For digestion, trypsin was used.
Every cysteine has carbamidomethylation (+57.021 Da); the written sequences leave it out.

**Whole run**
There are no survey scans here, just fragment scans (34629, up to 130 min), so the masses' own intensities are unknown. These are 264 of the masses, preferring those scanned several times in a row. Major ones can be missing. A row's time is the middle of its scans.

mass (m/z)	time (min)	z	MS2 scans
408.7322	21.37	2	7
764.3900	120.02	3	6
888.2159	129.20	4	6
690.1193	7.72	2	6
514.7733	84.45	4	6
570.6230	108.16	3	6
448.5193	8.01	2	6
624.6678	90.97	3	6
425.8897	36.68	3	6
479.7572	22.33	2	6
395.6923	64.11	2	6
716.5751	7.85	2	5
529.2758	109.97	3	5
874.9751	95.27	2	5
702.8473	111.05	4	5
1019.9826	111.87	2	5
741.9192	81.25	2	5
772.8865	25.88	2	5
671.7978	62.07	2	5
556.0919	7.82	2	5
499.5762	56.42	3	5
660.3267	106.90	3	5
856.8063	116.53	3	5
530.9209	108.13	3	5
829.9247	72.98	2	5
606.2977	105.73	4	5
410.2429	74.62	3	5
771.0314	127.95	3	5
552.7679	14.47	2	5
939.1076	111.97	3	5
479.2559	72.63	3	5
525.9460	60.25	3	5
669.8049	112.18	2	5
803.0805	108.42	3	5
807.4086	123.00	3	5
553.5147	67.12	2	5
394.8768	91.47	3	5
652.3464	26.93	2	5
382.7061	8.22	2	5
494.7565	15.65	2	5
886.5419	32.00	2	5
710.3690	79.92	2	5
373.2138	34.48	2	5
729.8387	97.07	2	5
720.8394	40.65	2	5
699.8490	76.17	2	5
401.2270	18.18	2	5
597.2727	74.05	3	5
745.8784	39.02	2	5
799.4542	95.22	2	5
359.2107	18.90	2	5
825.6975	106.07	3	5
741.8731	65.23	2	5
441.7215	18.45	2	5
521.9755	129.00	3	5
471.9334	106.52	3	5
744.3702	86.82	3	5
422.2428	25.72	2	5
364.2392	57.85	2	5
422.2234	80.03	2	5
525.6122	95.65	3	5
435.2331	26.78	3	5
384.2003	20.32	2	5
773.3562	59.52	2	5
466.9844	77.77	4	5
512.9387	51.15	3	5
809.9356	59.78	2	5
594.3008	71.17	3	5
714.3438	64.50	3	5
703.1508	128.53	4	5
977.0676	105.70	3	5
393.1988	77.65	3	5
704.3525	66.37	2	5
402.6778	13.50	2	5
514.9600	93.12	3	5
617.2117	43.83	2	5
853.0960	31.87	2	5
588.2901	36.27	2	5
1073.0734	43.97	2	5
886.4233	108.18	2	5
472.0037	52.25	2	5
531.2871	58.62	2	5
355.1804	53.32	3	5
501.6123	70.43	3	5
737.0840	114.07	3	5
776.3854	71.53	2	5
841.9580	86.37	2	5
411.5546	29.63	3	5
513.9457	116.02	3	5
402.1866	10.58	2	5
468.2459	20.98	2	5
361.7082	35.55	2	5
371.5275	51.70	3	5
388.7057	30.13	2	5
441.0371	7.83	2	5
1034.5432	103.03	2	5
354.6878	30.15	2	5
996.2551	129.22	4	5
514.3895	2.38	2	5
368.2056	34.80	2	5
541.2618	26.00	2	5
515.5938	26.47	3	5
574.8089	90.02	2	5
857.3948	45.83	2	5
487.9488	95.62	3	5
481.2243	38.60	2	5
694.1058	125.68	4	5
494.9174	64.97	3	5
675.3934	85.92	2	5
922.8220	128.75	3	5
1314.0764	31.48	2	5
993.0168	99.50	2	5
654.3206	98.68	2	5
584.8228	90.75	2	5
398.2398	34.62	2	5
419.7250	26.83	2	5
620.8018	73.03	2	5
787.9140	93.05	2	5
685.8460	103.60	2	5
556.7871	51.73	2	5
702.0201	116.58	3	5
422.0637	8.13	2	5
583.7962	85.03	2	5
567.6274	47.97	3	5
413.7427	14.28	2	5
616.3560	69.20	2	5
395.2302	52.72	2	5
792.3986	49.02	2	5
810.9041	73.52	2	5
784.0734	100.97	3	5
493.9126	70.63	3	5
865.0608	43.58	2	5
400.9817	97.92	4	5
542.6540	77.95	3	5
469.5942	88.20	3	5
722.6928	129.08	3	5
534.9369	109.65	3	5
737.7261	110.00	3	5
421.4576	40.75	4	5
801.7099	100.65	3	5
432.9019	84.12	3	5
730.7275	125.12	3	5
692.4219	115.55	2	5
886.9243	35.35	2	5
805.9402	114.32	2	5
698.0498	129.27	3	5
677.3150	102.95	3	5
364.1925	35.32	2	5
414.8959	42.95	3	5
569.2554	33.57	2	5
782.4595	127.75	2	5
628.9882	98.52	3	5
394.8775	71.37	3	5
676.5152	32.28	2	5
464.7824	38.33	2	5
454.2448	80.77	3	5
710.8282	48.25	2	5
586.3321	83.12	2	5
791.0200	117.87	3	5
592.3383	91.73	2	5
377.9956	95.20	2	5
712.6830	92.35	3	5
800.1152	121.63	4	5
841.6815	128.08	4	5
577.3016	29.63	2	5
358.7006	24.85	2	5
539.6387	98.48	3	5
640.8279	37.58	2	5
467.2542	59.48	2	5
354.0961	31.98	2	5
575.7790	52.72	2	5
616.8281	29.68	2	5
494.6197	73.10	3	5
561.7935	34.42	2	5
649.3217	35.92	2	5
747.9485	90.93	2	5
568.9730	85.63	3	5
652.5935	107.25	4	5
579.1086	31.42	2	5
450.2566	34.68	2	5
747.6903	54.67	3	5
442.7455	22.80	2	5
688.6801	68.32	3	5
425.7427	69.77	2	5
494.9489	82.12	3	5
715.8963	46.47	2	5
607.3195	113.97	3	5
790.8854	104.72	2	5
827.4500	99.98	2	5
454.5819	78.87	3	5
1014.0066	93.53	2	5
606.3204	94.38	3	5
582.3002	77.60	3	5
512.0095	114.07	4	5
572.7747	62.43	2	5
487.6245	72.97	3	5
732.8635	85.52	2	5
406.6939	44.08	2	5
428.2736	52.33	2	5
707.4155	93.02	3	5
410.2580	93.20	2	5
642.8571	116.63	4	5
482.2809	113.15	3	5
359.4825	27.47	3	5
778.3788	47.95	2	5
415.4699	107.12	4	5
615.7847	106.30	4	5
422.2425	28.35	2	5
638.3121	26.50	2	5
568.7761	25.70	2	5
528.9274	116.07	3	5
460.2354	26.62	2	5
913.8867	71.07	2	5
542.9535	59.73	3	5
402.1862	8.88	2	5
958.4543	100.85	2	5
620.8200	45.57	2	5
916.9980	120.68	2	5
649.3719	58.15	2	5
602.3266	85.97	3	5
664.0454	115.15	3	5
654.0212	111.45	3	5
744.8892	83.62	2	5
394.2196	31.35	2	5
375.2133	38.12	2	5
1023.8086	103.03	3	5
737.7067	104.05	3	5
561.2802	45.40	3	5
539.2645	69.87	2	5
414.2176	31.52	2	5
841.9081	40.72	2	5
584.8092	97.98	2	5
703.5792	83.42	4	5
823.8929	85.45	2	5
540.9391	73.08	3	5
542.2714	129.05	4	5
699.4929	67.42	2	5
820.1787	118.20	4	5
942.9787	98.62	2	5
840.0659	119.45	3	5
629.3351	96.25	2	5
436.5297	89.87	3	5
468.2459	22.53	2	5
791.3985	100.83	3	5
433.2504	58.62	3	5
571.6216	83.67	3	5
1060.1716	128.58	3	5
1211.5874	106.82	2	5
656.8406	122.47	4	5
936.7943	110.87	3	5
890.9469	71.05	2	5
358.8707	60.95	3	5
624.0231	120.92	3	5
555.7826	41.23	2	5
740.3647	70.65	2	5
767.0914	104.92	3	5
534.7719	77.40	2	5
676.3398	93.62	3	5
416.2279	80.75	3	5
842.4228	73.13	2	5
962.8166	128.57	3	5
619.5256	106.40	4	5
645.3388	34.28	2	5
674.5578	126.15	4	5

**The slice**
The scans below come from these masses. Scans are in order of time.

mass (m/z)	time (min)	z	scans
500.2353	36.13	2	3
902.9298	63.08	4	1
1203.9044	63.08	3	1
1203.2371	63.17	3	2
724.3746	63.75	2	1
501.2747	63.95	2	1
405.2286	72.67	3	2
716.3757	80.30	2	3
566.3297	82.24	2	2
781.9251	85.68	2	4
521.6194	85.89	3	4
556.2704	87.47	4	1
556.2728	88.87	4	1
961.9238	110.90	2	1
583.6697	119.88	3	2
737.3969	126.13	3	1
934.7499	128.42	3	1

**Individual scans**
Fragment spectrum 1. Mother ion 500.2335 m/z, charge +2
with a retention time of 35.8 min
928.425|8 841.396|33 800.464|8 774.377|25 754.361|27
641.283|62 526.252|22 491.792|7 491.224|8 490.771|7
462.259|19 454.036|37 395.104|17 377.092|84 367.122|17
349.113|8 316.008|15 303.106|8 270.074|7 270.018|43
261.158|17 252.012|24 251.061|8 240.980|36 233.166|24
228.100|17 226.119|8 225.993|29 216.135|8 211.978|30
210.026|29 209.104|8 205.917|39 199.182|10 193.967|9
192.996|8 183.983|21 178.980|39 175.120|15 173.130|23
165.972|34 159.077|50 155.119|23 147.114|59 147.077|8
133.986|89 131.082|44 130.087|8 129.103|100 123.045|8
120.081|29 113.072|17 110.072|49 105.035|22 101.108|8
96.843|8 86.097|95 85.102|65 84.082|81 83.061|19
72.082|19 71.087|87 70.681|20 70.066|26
Assignment: ASSIDSYEK
Confidence: confident, 99%
Alternative assignments: n/a
What each peak is:
147.114: y1+
526.252: y4+
641.283: y5+
754.361: y6+
841.396: y7+
928.425: y8+
159.077: b2+
129.103: y1-H2O+
130.087: y1-NH3+
228.100: b3-H2O+
131.082: a2+
491.224: p-H2O++
84.082: Imm-K-NH3
86.097: Imm-L/I
101.108: Imm-K

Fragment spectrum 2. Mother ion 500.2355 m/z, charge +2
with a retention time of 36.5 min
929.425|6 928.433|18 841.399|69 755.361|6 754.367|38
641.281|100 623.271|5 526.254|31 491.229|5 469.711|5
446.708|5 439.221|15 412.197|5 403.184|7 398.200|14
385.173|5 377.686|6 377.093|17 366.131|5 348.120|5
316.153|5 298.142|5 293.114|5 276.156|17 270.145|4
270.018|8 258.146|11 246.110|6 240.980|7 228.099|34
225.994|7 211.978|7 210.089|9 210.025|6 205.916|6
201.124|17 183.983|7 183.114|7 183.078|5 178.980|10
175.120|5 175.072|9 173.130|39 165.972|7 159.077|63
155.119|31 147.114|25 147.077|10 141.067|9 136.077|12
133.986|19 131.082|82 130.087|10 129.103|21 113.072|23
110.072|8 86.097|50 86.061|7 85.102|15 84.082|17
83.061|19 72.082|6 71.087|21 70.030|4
The same precursor as scan 1. Shared peaks include scan 1's b2+, y1+, y4+, y5+, y6+, y7+ and y8+.
Assignment: ASSIDSYEK
Confidence: confident, 99%
Alternative assignments: n/a
What each peak is:
147.114: y1+
276.156: y2+
439.221: y3+
526.254: y4+
641.281: y5+
754.367: y6+
377.686: y6++
841.399: y7+
928.433: y8+
159.077: b2+
246.110: b3+
129.103: y1-H2O+
130.087: y1-NH3+
258.146: y2-H2O+
623.271: y5-H2O+
412.197: y7-H2O++
141.067: b2-H2O+
228.099: b3-H2O+
131.082: a2+
491.229: p-H2O++
147.077: internal SS-CO
173.130: internal SI-CO
175.072: internal SS
183.114: internal SI-H2O
201.124: internal SI
293.114: internal YE
298.142: internal SID-H2O
316.153: internal SID
348.120: internal DSY-H2O
366.131: internal DSY
403.184: internal SSID
84.082: Imm-K-NH3
86.097: Imm-L/I
136.077: Imm-Y

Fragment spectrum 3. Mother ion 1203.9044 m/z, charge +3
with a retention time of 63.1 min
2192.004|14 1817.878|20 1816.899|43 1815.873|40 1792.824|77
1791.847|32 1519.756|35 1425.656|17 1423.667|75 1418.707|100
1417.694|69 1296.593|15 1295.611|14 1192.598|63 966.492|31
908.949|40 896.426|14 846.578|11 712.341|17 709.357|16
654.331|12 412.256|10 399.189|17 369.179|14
Assignment: REPAAEQQQQEQPAAEPEATPQPEPQAEEPAPK with an M+3 precursor
Confidence: leaning, 80%
Alternative assignments: REPAAEQQQQEQPAAEPEATPQ(deam)PEPQAEEPAPK with an M+2 precursor [doubtful, 5%]
The 1 Da shift has two readings: isotope or deamidation.
What each peak is (best match):
412.256: y4+
966.492: y9+
1192.598: y11+
1417.694: y13+
709.357: y13++
1815.873: y17+
654.331: b6+
1295.611: b11+
1423.667: b12+
712.341: b12++
1791.847: b16+
896.426: b16++
369.179: internal EPAA
399.189: internal PEAT
1418.707: y13+ 13C

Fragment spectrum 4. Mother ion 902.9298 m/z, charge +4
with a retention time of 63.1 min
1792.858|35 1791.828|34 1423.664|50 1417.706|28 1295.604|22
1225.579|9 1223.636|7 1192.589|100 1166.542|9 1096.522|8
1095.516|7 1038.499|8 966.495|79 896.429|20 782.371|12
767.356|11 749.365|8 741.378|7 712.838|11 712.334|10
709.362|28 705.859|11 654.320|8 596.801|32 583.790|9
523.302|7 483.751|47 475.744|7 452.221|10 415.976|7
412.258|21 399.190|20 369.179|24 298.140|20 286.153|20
Assignment: REPAAEQQQQEQPAAEPEATPQPEPQAEEPAPK with an M+2 precursor
Confidence: fairly confident, 90%
Alternative assignments: n/a
What each peak is:
412.258: y4+
741.378: y7+
966.495: y9+
483.751: y9++
1192.589: y11+
596.801: y11++
1417.706: y13+
709.362: y13++
286.153: b2+
654.320: b6+
782.371: b7+
1038.499: b9+
1166.542: b10+
583.790: b10++
1295.604: b11+
1423.664: b12+
712.334: b12++
1791.828: b16+
896.429: b16++
298.140: internal EPA
369.179: internal EPAA
399.190: internal PEAT
712.838: b12++ 13C

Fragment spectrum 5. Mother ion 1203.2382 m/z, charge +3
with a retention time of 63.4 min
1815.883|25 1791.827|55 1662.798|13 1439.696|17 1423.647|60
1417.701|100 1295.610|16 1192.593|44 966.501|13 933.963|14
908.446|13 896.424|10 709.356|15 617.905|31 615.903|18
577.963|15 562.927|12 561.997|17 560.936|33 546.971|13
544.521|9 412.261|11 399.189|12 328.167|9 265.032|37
Assignment: REPAAEQQQQEQPAAEPEATPQPEPQAEEPAPK with an M+1 precursor
Confidence: fairly confident, 90%
Alternative assignments: n/a
What each peak is:
412.261: y4+
966.501: y9+
1192.593: y11+
1417.701: y13+
709.356: y13++
1815.883: y17+
908.446: y17++
1295.610: b11+
1423.647: b12+
1662.798: b15+
1791.827: b16+
896.424: b16++
399.189: internal PEAT

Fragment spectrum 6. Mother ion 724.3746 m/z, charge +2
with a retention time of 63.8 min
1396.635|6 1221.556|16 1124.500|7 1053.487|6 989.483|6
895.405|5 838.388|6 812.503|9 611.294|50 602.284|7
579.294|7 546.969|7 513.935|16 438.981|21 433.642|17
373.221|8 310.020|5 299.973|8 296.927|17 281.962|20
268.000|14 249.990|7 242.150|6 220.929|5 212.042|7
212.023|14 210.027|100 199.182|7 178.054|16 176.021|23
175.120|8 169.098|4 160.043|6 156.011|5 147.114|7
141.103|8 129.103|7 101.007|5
Assignment: LIPAGTGGMM(ox)SQIR
Confidence: tentative, 50%
Alternative assignments: LIPAGTGGM(ox)MSQIR [tentative, 40%]
The site of the modification is ambiguous.
What each peak is (best match):
175.120: y1+
838.388: y7+
895.405: y8+
1053.487: y10+
1124.500: y11+
1221.556: y12+
611.294: y12++
989.483: y10-CH4SO+
602.284: y12-H2O++
199.182: a2+

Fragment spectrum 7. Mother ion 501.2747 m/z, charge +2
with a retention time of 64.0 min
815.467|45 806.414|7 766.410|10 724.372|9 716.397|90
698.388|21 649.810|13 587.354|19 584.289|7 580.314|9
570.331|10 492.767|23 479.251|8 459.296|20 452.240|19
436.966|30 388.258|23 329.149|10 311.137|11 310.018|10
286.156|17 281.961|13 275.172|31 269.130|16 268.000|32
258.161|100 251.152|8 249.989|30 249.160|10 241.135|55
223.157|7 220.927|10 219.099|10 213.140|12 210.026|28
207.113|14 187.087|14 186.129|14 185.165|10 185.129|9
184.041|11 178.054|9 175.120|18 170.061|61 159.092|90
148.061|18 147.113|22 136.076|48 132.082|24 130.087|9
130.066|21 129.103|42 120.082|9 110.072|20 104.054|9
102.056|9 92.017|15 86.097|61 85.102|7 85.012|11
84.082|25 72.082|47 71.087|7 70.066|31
Assignment: WVEQALGAK
Confidence: confident, 99%
Alternative assignments: n/a
What each peak is:
147.113: y1+
275.172: y3+
388.258: y4+
459.296: y5+
587.354: y6+
716.397: y7+
815.467: y8+
286.156: b2+
129.103: y1-H2O+
130.087: y1-NH3+
570.331: y6-NH3+
698.388: y7-H2O+
258.161: a2+
492.767: p-NH3++
185.129: internal AL
311.137: internal EQA-H2O
329.149: internal EQA
72.082: Imm-V
84.082: Imm-K-NH3
86.097: Imm-L/I
102.056: Imm-E
159.092: Imm-W

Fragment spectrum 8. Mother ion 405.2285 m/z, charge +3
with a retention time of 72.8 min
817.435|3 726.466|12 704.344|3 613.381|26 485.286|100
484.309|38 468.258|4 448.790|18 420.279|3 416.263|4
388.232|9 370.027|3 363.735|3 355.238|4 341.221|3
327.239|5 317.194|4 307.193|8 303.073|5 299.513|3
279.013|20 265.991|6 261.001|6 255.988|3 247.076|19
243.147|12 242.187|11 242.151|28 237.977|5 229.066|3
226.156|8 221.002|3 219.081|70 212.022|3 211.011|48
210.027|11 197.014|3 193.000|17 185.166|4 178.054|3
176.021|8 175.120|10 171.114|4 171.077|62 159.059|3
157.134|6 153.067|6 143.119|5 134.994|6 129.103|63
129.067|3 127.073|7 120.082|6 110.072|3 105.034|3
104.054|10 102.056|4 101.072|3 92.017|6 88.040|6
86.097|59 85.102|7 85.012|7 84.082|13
Assignment: DMAGLLKPAAAR
Confidence: confident, 99%
Alternative assignments: n/a
What each peak is:
175.120: y1+
317.194: y3+
388.232: y4+
485.286: y5+
243.147: y5++
613.381: y6+
307.193: y6++
726.466: y7+
363.735: y7++
420.279: y8++
448.790: y9++
484.309: y10++
247.076: b2+
468.258: y5-NH3+
229.066: b2-H2O+
88.040: a1+
219.081: a2+
101.072: internal AG-CO
129.067: internal AG
143.119: internal GL-CO
171.114: internal GL
226.156: internal KP
242.151: internal AGL
242.187: internal LK
355.238: internal AGLL
84.082: Imm-K-NH3
86.097: Imm-L/I
104.054: Imm-M

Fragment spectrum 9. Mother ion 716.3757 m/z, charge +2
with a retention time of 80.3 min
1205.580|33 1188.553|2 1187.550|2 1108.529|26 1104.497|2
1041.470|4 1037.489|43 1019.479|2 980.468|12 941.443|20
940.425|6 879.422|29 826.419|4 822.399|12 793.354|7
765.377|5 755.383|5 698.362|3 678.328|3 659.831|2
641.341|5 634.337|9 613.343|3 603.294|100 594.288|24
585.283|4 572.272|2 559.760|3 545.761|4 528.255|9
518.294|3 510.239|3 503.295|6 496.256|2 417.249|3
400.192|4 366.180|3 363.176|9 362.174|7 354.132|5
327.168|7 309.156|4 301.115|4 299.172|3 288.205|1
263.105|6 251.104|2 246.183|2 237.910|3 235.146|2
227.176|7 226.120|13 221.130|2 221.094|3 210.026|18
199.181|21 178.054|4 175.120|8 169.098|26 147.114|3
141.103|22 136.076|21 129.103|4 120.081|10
Assignment: LIPAGTGGMMSQIR
Confidence: confident, 99%
Alternative assignments: n/a
What each peak is:
175.120: y1+
288.205: y2+
503.295: y4+
634.337: y5+
765.377: y6+
822.399: y7+
879.422: y8+
980.468: y9+
1037.489: y10+
1108.529: y11+
1205.580: y12+
603.294: y12++
659.831: y13++
227.176: b2+
1019.479: y10-H2O+
510.239: y10-H2O++
545.761: y11-H2O++
1188.553: y12-NH3+
594.288: y12-H2O++
199.181: a2+
141.103: internal PA-CO
169.098: internal PA
226.120: internal PAG
327.168: internal PAGT
Probable co-eluting peptide: RGADQIGGADYTFDCTGNVK (3+), giving y1+ 147.114, y2+ 246.183, y4+ 417.249, y5+ 518.294, b5+ 528.255, b6+ 641.341, y6+ 678.328, b7+ 698.362, b8+ 755.383, y7+ 793.354, b9+ 826.419, y8+ 940.425, b10+ 941.443, y9+ 1041.470

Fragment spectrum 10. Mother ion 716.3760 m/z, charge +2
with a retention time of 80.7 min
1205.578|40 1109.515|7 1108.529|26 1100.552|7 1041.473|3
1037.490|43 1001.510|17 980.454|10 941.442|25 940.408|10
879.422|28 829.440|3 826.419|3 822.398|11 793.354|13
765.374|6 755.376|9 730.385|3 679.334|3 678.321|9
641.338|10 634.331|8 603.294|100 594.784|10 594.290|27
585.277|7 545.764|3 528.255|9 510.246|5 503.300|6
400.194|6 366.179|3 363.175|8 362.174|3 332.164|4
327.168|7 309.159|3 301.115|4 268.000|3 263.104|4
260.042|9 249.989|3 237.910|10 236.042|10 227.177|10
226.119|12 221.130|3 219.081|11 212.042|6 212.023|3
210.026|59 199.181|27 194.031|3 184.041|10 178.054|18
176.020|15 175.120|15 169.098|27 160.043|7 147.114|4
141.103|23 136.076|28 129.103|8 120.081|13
The same precursor as scan 9 and at about the same time. Shared peaks include scan 9's y5+, y6+, y7+, y8+, y10+, y11+, y12+ and y12++.
Assignment: LIPAGTGGMMSQIR
Confidence: confident, 99%
Alternative assignments: n/a
What each peak is:
175.120: y1+
503.300: y4+
634.331: y5+
765.374: y6+
822.398: y7+
879.422: y8+
1037.490: y10+
1108.529: y11+
1205.578: y12+
603.294: y12++
227.177: b2+
510.246: y10-H2O++
545.764: y11-H2O++
594.290: y12-H2O++
594.784: y12-NH3++
199.181: a2+
141.103: internal PA-CO
169.098: internal PA
219.081: internal MS
226.119: internal PAG
327.168: internal PAGT

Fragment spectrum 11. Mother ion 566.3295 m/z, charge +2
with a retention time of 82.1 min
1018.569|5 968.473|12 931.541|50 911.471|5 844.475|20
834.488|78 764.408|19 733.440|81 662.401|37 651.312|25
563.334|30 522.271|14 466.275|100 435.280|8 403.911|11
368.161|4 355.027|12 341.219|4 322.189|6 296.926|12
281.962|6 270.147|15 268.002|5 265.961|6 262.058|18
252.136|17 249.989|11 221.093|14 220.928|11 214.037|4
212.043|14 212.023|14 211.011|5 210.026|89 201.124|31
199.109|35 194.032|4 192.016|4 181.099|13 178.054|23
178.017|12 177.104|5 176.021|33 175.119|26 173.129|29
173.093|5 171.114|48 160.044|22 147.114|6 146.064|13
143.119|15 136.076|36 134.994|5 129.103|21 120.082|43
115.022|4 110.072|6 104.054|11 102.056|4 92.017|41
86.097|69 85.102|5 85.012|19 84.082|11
Assignment: LSPTAVQIFR
Confidence: confident, 99%
Alternative assignments: n/a
What each peak is:
175.119: y1+
322.189: y2+
563.334: y4+
662.401: y5+
733.440: y6+
834.488: y7+
931.541: y8+
466.275: y8++
1018.569: y9+
201.124: b2+
173.129: a2+
143.119: internal AV-CO
171.114: internal AV
173.093: internal TA
181.099: internal PT-H2O
199.109: internal PT
252.136: internal PTA-H2O
270.147: internal PTA
341.219: internal VQI
86.097: Imm-L/I
120.082: Imm-F

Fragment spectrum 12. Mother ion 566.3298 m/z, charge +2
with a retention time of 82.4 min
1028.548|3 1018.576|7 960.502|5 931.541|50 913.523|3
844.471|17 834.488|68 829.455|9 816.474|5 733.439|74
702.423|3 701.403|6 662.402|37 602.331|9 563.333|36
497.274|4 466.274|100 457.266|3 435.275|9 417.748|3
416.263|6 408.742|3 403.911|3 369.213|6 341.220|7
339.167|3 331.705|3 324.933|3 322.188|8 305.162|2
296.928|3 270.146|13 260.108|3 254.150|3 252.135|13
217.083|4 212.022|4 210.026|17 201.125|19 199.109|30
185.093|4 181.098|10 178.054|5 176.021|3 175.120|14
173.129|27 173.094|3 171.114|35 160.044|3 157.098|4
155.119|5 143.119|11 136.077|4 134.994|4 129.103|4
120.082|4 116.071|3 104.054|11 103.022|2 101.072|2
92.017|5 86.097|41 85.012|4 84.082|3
The same precursor as scan 11 and at about the same time. The peaks in common include that scan's y2+, y4+, y5+, y6+, y7+, y8+, y8++ and y9+.
Assignment: LSPTAVQIFR
Confidence: confident, 99%
Alternative assignments: n/a
What each peak is:
175.120: y1+
322.188: y2+
435.275: y3+
563.333: y4+
662.402: y5+
331.705: y5++
733.439: y6+
834.488: y7+
417.748: y7++
931.541: y8+
466.274: y8++
1018.576: y9+
201.125: b2+
305.162: y2-NH3+
816.474: y7-H2O+
408.742: y7-H2O++
913.523: y8-H2O+
457.266: y8-H2O++
173.129: a2+
143.119: internal AV-CO
157.098: internal SP-CO
171.114: internal AV
173.094: internal TA
181.098: internal PT-H2O
185.093: internal SP
199.109: internal PT
252.135: internal PTA-H2O
270.146: internal PTA
341.220: internal VQI
369.213: internal PTAV
497.274: internal PTAVQ
86.097: Imm-L/I
101.072: Imm-Q
120.082: Imm-F

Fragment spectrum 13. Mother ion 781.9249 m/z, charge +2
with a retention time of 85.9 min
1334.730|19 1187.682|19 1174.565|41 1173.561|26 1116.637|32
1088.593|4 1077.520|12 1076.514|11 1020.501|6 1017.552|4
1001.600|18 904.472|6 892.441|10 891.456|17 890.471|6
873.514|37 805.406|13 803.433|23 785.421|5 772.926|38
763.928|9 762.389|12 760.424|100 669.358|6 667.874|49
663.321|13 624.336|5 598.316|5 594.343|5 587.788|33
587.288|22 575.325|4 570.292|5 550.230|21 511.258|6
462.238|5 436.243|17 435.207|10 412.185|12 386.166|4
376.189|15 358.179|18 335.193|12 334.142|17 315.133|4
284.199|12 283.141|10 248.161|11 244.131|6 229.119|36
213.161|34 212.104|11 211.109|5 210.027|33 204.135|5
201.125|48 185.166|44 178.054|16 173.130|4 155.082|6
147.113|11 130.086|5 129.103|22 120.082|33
Assignment: EVFADKLPNITSTK
Confidence: confident, 99%
Alternative assignments: n/a
What each peak is:
147.113: y1+
248.161: y2+
335.193: y3+
436.243: y4+
760.424: y7+
873.514: y8+
1001.600: y9+
1116.637: y10+
1187.682: y11+
594.343: y11++
1334.730: y12+
667.874: y12++
229.119: b2+
376.189: b3+
803.433: b7+
129.103: y1-H2O+
130.086: y1-NH3+
211.109: b2-H2O+
358.179: b3-H2O+
785.421: b7-H2O+
201.125: a2+
772.926: p-H2O++
212.104: internal PN
244.131: internal DK
334.142: internal FAD
462.238: internal FADK
120.082: Imm-F

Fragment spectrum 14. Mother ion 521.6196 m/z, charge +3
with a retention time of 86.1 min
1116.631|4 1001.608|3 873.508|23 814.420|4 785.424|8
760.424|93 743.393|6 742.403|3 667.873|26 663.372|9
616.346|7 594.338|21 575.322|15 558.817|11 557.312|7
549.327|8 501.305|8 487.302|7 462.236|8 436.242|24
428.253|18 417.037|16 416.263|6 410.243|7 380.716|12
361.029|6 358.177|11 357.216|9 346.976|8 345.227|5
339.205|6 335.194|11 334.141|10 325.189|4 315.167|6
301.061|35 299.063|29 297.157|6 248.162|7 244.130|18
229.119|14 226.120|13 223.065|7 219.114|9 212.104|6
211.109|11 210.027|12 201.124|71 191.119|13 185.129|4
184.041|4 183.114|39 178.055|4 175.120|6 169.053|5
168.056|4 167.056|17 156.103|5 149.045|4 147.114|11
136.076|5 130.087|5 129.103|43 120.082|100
Same neutral mass as scan 13, in a different charge state and at about the same time. Shared peaks include scan 13's y3+, y4+, y7+, y8+, y9+, y10+, y11++ and y12++.
Assignment: EVFADKLPNITSTK
Confidence: confident, 99%
Alternative assignments: n/a
What each peak is:
147.114: y1+
248.162: y2+
335.194: y3+
436.242: y4+
549.327: y5+
663.372: y6+
760.424: y7+
380.716: y7++
873.508: y8+
1001.608: y9+
501.305: y9++
1116.631: y10+
558.817: y10++
594.338: y11++
667.873: y12++
229.119: b2+
129.103: y1-H2O+
130.087: y1-NH3+
743.393: y7-NH3+
428.253: y8-H2O++
211.109: b2-H2O+
358.177: b3-H2O+
785.424: b7-H2O+
201.124: a2+
191.119: internal FA-CO
212.104: internal PN
219.114: internal FA
244.130: internal DK
315.167: internal ADK
325.189: internal LPN
334.141: internal FAD
357.216: internal DKL
462.236: internal FADK
120.082: Imm-F

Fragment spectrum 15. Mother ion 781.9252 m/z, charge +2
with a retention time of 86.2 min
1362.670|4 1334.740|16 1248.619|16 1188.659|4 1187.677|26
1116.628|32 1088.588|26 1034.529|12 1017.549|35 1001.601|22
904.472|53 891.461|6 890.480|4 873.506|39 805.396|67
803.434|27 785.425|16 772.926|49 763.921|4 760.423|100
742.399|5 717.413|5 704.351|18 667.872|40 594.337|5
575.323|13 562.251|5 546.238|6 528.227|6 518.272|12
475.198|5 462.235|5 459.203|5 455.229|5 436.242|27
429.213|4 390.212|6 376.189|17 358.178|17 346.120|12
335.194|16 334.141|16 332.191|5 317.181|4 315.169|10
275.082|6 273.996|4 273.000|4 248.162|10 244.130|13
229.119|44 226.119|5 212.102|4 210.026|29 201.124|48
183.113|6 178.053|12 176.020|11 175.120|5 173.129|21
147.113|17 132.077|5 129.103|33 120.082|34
The same precursor as scan 13 and at about the same time. Recurring here: scan 13's y7+, y8+, y9+, y10+, y11+, y11++, y12+ and y12++.
Assignment: EVFADKLPNITSTK
Confidence: confident, 99%
Alternative assignments: n/a
What each peak is:
147.113: y1+
248.162: y2+
335.194: y3+
436.242: y4+
760.423: y7+
873.506: y8+
1001.601: y9+
1116.628: y10+
1187.677: y11+
594.337: y11++
1334.740: y12+
667.872: y12++
717.413: y13++
229.119: b2+
376.189: b3+
562.251: b5+
803.434: b7+
129.103: y1-H2O+
317.181: y3-H2O+
358.178: b3-H2O+
429.213: b4-H2O+
785.425: b7-H2O+
201.124: a2+
772.926: p-H2O++
212.102: internal PN
244.130: internal DK
315.169: internal ADK
334.141: internal FAD
462.235: internal FADK
120.082: Imm-F

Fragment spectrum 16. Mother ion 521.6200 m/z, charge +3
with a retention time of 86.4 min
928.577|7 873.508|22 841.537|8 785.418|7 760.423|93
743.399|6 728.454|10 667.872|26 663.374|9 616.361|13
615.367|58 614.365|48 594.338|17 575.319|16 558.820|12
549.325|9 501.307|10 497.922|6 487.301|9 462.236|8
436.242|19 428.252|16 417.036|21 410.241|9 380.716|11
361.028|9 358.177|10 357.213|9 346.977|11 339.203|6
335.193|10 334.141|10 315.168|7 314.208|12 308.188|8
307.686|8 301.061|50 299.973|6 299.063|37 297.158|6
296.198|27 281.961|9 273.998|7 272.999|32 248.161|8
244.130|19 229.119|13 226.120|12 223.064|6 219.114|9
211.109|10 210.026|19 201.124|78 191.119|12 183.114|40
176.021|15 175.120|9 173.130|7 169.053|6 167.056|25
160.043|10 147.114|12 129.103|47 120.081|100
The same precursor as scan 14 and at about the same time. Shared peaks include that scan's y6+, y7+, y7++, y8+, y9++, y10++, y11++ and y12++.
Assignment: EVFADKLPNITSTK
Confidence: confident, 99%
Alternative assignments: n/a
What each peak is:
147.114: y1+
248.161: y2+
335.193: y3+
436.242: y4+
549.325: y5+
663.374: y6+
760.423: y7+
380.716: y7++
873.508: y8+
501.307: y9++
558.820: y10++
594.338: y11++
667.872: y12++
229.119: b2+
129.103: y1-H2O+
743.399: y7-NH3+
428.252: y8-H2O++
211.109: b2-H2O+
358.177: b3-H2O+
785.418: b7-H2O+
201.124: a2+
191.119: internal FA-CO
219.114: internal FA
244.130: internal DK
315.168: internal ADK
334.141: internal FAD
357.213: internal DKL
462.236: internal FADK
120.081: Imm-F

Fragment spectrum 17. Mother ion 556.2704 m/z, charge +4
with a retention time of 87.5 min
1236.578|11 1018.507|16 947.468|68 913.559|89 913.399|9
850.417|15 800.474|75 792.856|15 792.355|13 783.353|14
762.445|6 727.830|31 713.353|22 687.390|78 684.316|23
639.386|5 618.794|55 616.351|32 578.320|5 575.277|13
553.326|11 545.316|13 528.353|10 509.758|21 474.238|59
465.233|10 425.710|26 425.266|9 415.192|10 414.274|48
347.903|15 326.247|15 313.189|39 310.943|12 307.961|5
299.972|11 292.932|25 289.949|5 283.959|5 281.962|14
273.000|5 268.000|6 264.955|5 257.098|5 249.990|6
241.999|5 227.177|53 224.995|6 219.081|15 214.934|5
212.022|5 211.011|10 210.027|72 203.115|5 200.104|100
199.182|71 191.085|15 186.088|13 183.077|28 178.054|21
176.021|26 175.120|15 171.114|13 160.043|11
Assignment: IIVAGGQESMSMAPHCQHLR
Confidence: confident, 99%
Alternative assignments: n/a
What each peak is:
175.120: y1+
425.266: y3+
553.326: y4+
713.353: y5+
850.417: y6+
425.710: y6++
947.468: y7+
474.238: y7++
1018.507: y8+
509.758: y8++
575.277: y9++
1236.578: y10+
618.794: y10++
684.316: y11++
727.830: y12++
792.355: y13++
913.399: y16++
227.177: b2+
326.247: b3+
639.386: b7+
783.353: y13-H2O++
199.182: a2+
186.088: internal AGG
792.856: y13++ 13C

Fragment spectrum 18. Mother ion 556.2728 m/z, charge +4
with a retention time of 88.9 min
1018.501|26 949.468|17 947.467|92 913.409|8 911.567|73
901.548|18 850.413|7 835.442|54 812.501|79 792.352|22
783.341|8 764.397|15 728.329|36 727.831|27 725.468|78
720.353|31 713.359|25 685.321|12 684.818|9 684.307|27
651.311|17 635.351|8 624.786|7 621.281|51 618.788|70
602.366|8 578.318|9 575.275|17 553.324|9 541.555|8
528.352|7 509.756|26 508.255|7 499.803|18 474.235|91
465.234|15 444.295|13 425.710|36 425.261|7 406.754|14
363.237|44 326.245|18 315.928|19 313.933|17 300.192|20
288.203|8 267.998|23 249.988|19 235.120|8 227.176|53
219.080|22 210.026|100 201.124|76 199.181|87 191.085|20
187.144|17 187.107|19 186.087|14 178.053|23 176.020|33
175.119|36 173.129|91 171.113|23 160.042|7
Same precursor as scan 17. Recurring here: that scan's y8+, y8++, y9++, y10++, y11++, y12++, y13++ and y16++.
Assignment: IIVAGGQESMSMAPHCQHLR
Confidence: confident, 99%
Alternative assignments: n/a
What each peak is:
175.119: y1+
288.203: y2+
425.261: y3+
553.324: y4+
713.359: y5+
850.413: y6+
425.710: y6++
947.467: y7+
474.235: y7++
1018.501: y8+
509.756: y8++
575.275: y9++
618.788: y10++
684.307: y11++
727.831: y12++
792.352: y13++
913.409: y16++
227.176: b2+
326.245: b3+
783.341: y13-H2O++
199.181: a2+
186.087: internal AGG
728.329: y12++ 13C

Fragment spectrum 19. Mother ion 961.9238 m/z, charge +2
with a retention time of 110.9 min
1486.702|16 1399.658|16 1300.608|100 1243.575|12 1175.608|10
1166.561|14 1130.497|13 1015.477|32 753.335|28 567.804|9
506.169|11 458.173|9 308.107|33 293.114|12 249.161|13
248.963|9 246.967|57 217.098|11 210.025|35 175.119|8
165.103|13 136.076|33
Assignment: FCESVGLDYVSCSPFR
Confidence: confident, 99%
Alternative assignments: n/a
What each peak is:
175.119: y1+
753.335: y6+
1015.477: y8+
1130.497: y9+
1243.575: y10+
1300.608: y11+
1399.658: y12+
1486.702: y13+
308.107: b2+
506.169: b4-H2O+
136.076: Imm-Y

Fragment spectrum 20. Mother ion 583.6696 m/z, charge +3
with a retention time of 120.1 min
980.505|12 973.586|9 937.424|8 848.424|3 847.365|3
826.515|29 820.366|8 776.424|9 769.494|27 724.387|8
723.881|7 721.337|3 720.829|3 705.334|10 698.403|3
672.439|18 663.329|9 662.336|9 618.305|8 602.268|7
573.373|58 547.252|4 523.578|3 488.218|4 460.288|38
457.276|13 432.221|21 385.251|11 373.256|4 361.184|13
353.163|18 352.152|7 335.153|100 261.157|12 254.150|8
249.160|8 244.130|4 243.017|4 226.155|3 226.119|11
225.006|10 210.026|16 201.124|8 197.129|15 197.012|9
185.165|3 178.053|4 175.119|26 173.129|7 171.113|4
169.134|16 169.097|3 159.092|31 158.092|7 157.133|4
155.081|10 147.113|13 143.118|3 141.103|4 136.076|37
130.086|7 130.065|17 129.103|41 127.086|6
Assignment: IYKEEIFGPVLSVVR
Confidence: confident, 99%
Alternative assignments: n/a
What each peak is:
175.119: y1+
373.256: y3+
460.288: y4+
573.373: y5+
672.439: y6+
769.494: y7+
385.251: y7++
826.515: y8+
973.586: y9+
663.329: b5+
776.424: b6+
980.505: b8+
158.092: y1-NH3+
249.160: a2+
254.150: internal GPV
136.076: Imm-Y

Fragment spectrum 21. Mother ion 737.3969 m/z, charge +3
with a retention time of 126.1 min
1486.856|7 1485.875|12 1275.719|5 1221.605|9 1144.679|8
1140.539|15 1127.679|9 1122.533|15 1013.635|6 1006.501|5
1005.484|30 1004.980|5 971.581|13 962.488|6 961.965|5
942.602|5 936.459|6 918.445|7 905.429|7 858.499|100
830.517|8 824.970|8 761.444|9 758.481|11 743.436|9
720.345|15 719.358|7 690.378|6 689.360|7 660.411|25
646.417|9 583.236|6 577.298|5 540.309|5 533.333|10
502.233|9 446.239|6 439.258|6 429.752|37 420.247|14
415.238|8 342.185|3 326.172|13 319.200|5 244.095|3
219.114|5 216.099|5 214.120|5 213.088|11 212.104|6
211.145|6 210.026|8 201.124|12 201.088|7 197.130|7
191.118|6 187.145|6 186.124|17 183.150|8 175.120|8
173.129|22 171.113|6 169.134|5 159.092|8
Assignment: LGTPFAADYFGVIPDIITTAK
Confidence: confident, 99%
Alternative assignments: n/a
What each peak is:
319.200: y3+
420.247: y4+
533.333: y5+
646.417: y6+
761.444: y7+
858.499: y8+
429.752: y8++
971.581: y9+
1127.679: y11+
171.113: b2+
936.459: b9+
1140.539: b11+
201.124: y2-NH3+
743.436: y7-H2O+
918.445: b9-H2O+
1122.533: b11-H2O+
1221.605: b12-H2O+
183.150: internal IP-CO
191.118: internal FA-CO
211.145: internal IP
213.088: internal PD
219.114: internal FA
326.172: internal IPD
439.258: internal IPDI
502.233: internal PFAAD
540.309: internal PDIIT
Probable co-eluting peptide: NVQDGVIGATSQQYPLMMAALGIEAIKK (4+), giving b2+ 214.120, y7+ 758.481, y9+ 942.602, y10+ 1013.635, y11+ 1144.679, y12+ 1275.719

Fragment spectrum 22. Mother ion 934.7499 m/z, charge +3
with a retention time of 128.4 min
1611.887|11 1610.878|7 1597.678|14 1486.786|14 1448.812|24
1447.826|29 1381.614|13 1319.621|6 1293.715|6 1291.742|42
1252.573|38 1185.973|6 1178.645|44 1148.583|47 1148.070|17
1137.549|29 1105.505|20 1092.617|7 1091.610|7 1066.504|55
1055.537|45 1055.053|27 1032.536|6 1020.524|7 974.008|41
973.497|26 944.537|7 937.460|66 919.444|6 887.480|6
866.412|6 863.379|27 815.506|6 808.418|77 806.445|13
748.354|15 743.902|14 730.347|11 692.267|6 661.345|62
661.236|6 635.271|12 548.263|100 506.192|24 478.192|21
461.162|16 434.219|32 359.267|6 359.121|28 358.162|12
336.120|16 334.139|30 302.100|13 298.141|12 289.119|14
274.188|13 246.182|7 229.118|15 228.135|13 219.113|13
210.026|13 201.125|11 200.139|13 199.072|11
Assignment: FADVDSIDLEVDTEDAEEFINCVR with an M+1 precursor
Confidence: fairly confident, 90%
Alternative assignments: n/a
What each peak is:
274.188: y2+
434.219: y3+
548.263: y4+
661.345: y5+
808.418: y6+
937.460: y7+
1066.504: y8+
1137.549: y9+
1252.573: y10+
1381.614: y11+
1597.678: y13+
219.113: b2+
334.139: b3+
635.271: b6+
748.354: b7+
863.379: b8+
1105.505: b10+
1319.621: b12+
919.444: y7-H2O+
730.347: b7-H2O+
200.139: internal IN-CO
201.125: internal SI
228.135: internal IN
229.118: internal ID
358.162: internal DLE

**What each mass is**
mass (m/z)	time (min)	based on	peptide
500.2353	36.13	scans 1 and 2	ASSIDSYEK
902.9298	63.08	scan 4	REPAAEQQQQEQPAAEPEATPQPEPQAEEPAPK with an M+2 precursor
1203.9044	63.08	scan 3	REPAAEQQQQEQPAAEPEATPQPEPQAEEPAPK with an M+3 precursor (uncertain)
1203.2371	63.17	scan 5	REPAAEQQQQEQPAAEPEATPQPEPQAEEPAPK with an M+1 precursor
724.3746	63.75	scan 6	LIPAGTGGMM(ox)SQIR (site uncertain)
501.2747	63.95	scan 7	WVEQALGAK
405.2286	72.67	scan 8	DMAGLLKPAAAR
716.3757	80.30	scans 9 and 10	LIPAGTGGMMSQIR
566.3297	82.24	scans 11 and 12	LSPTAVQIFR
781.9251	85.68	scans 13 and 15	EVFADKLPNITSTK
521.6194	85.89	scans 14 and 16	EVFADKLPNITSTK
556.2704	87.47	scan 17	IIVAGGQESMSMAPHCQHLR
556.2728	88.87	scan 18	IIVAGGQESMSMAPHCQHLR
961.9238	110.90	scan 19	FCESVGLDYVSCSPFR
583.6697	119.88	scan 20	IYKEEIFGPVLSVVR
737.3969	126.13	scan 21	LGTPFAADYFGVIPDIITTAK
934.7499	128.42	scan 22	FADVDSIDLEVDTEDAEEFINCVR with an M+1 precursor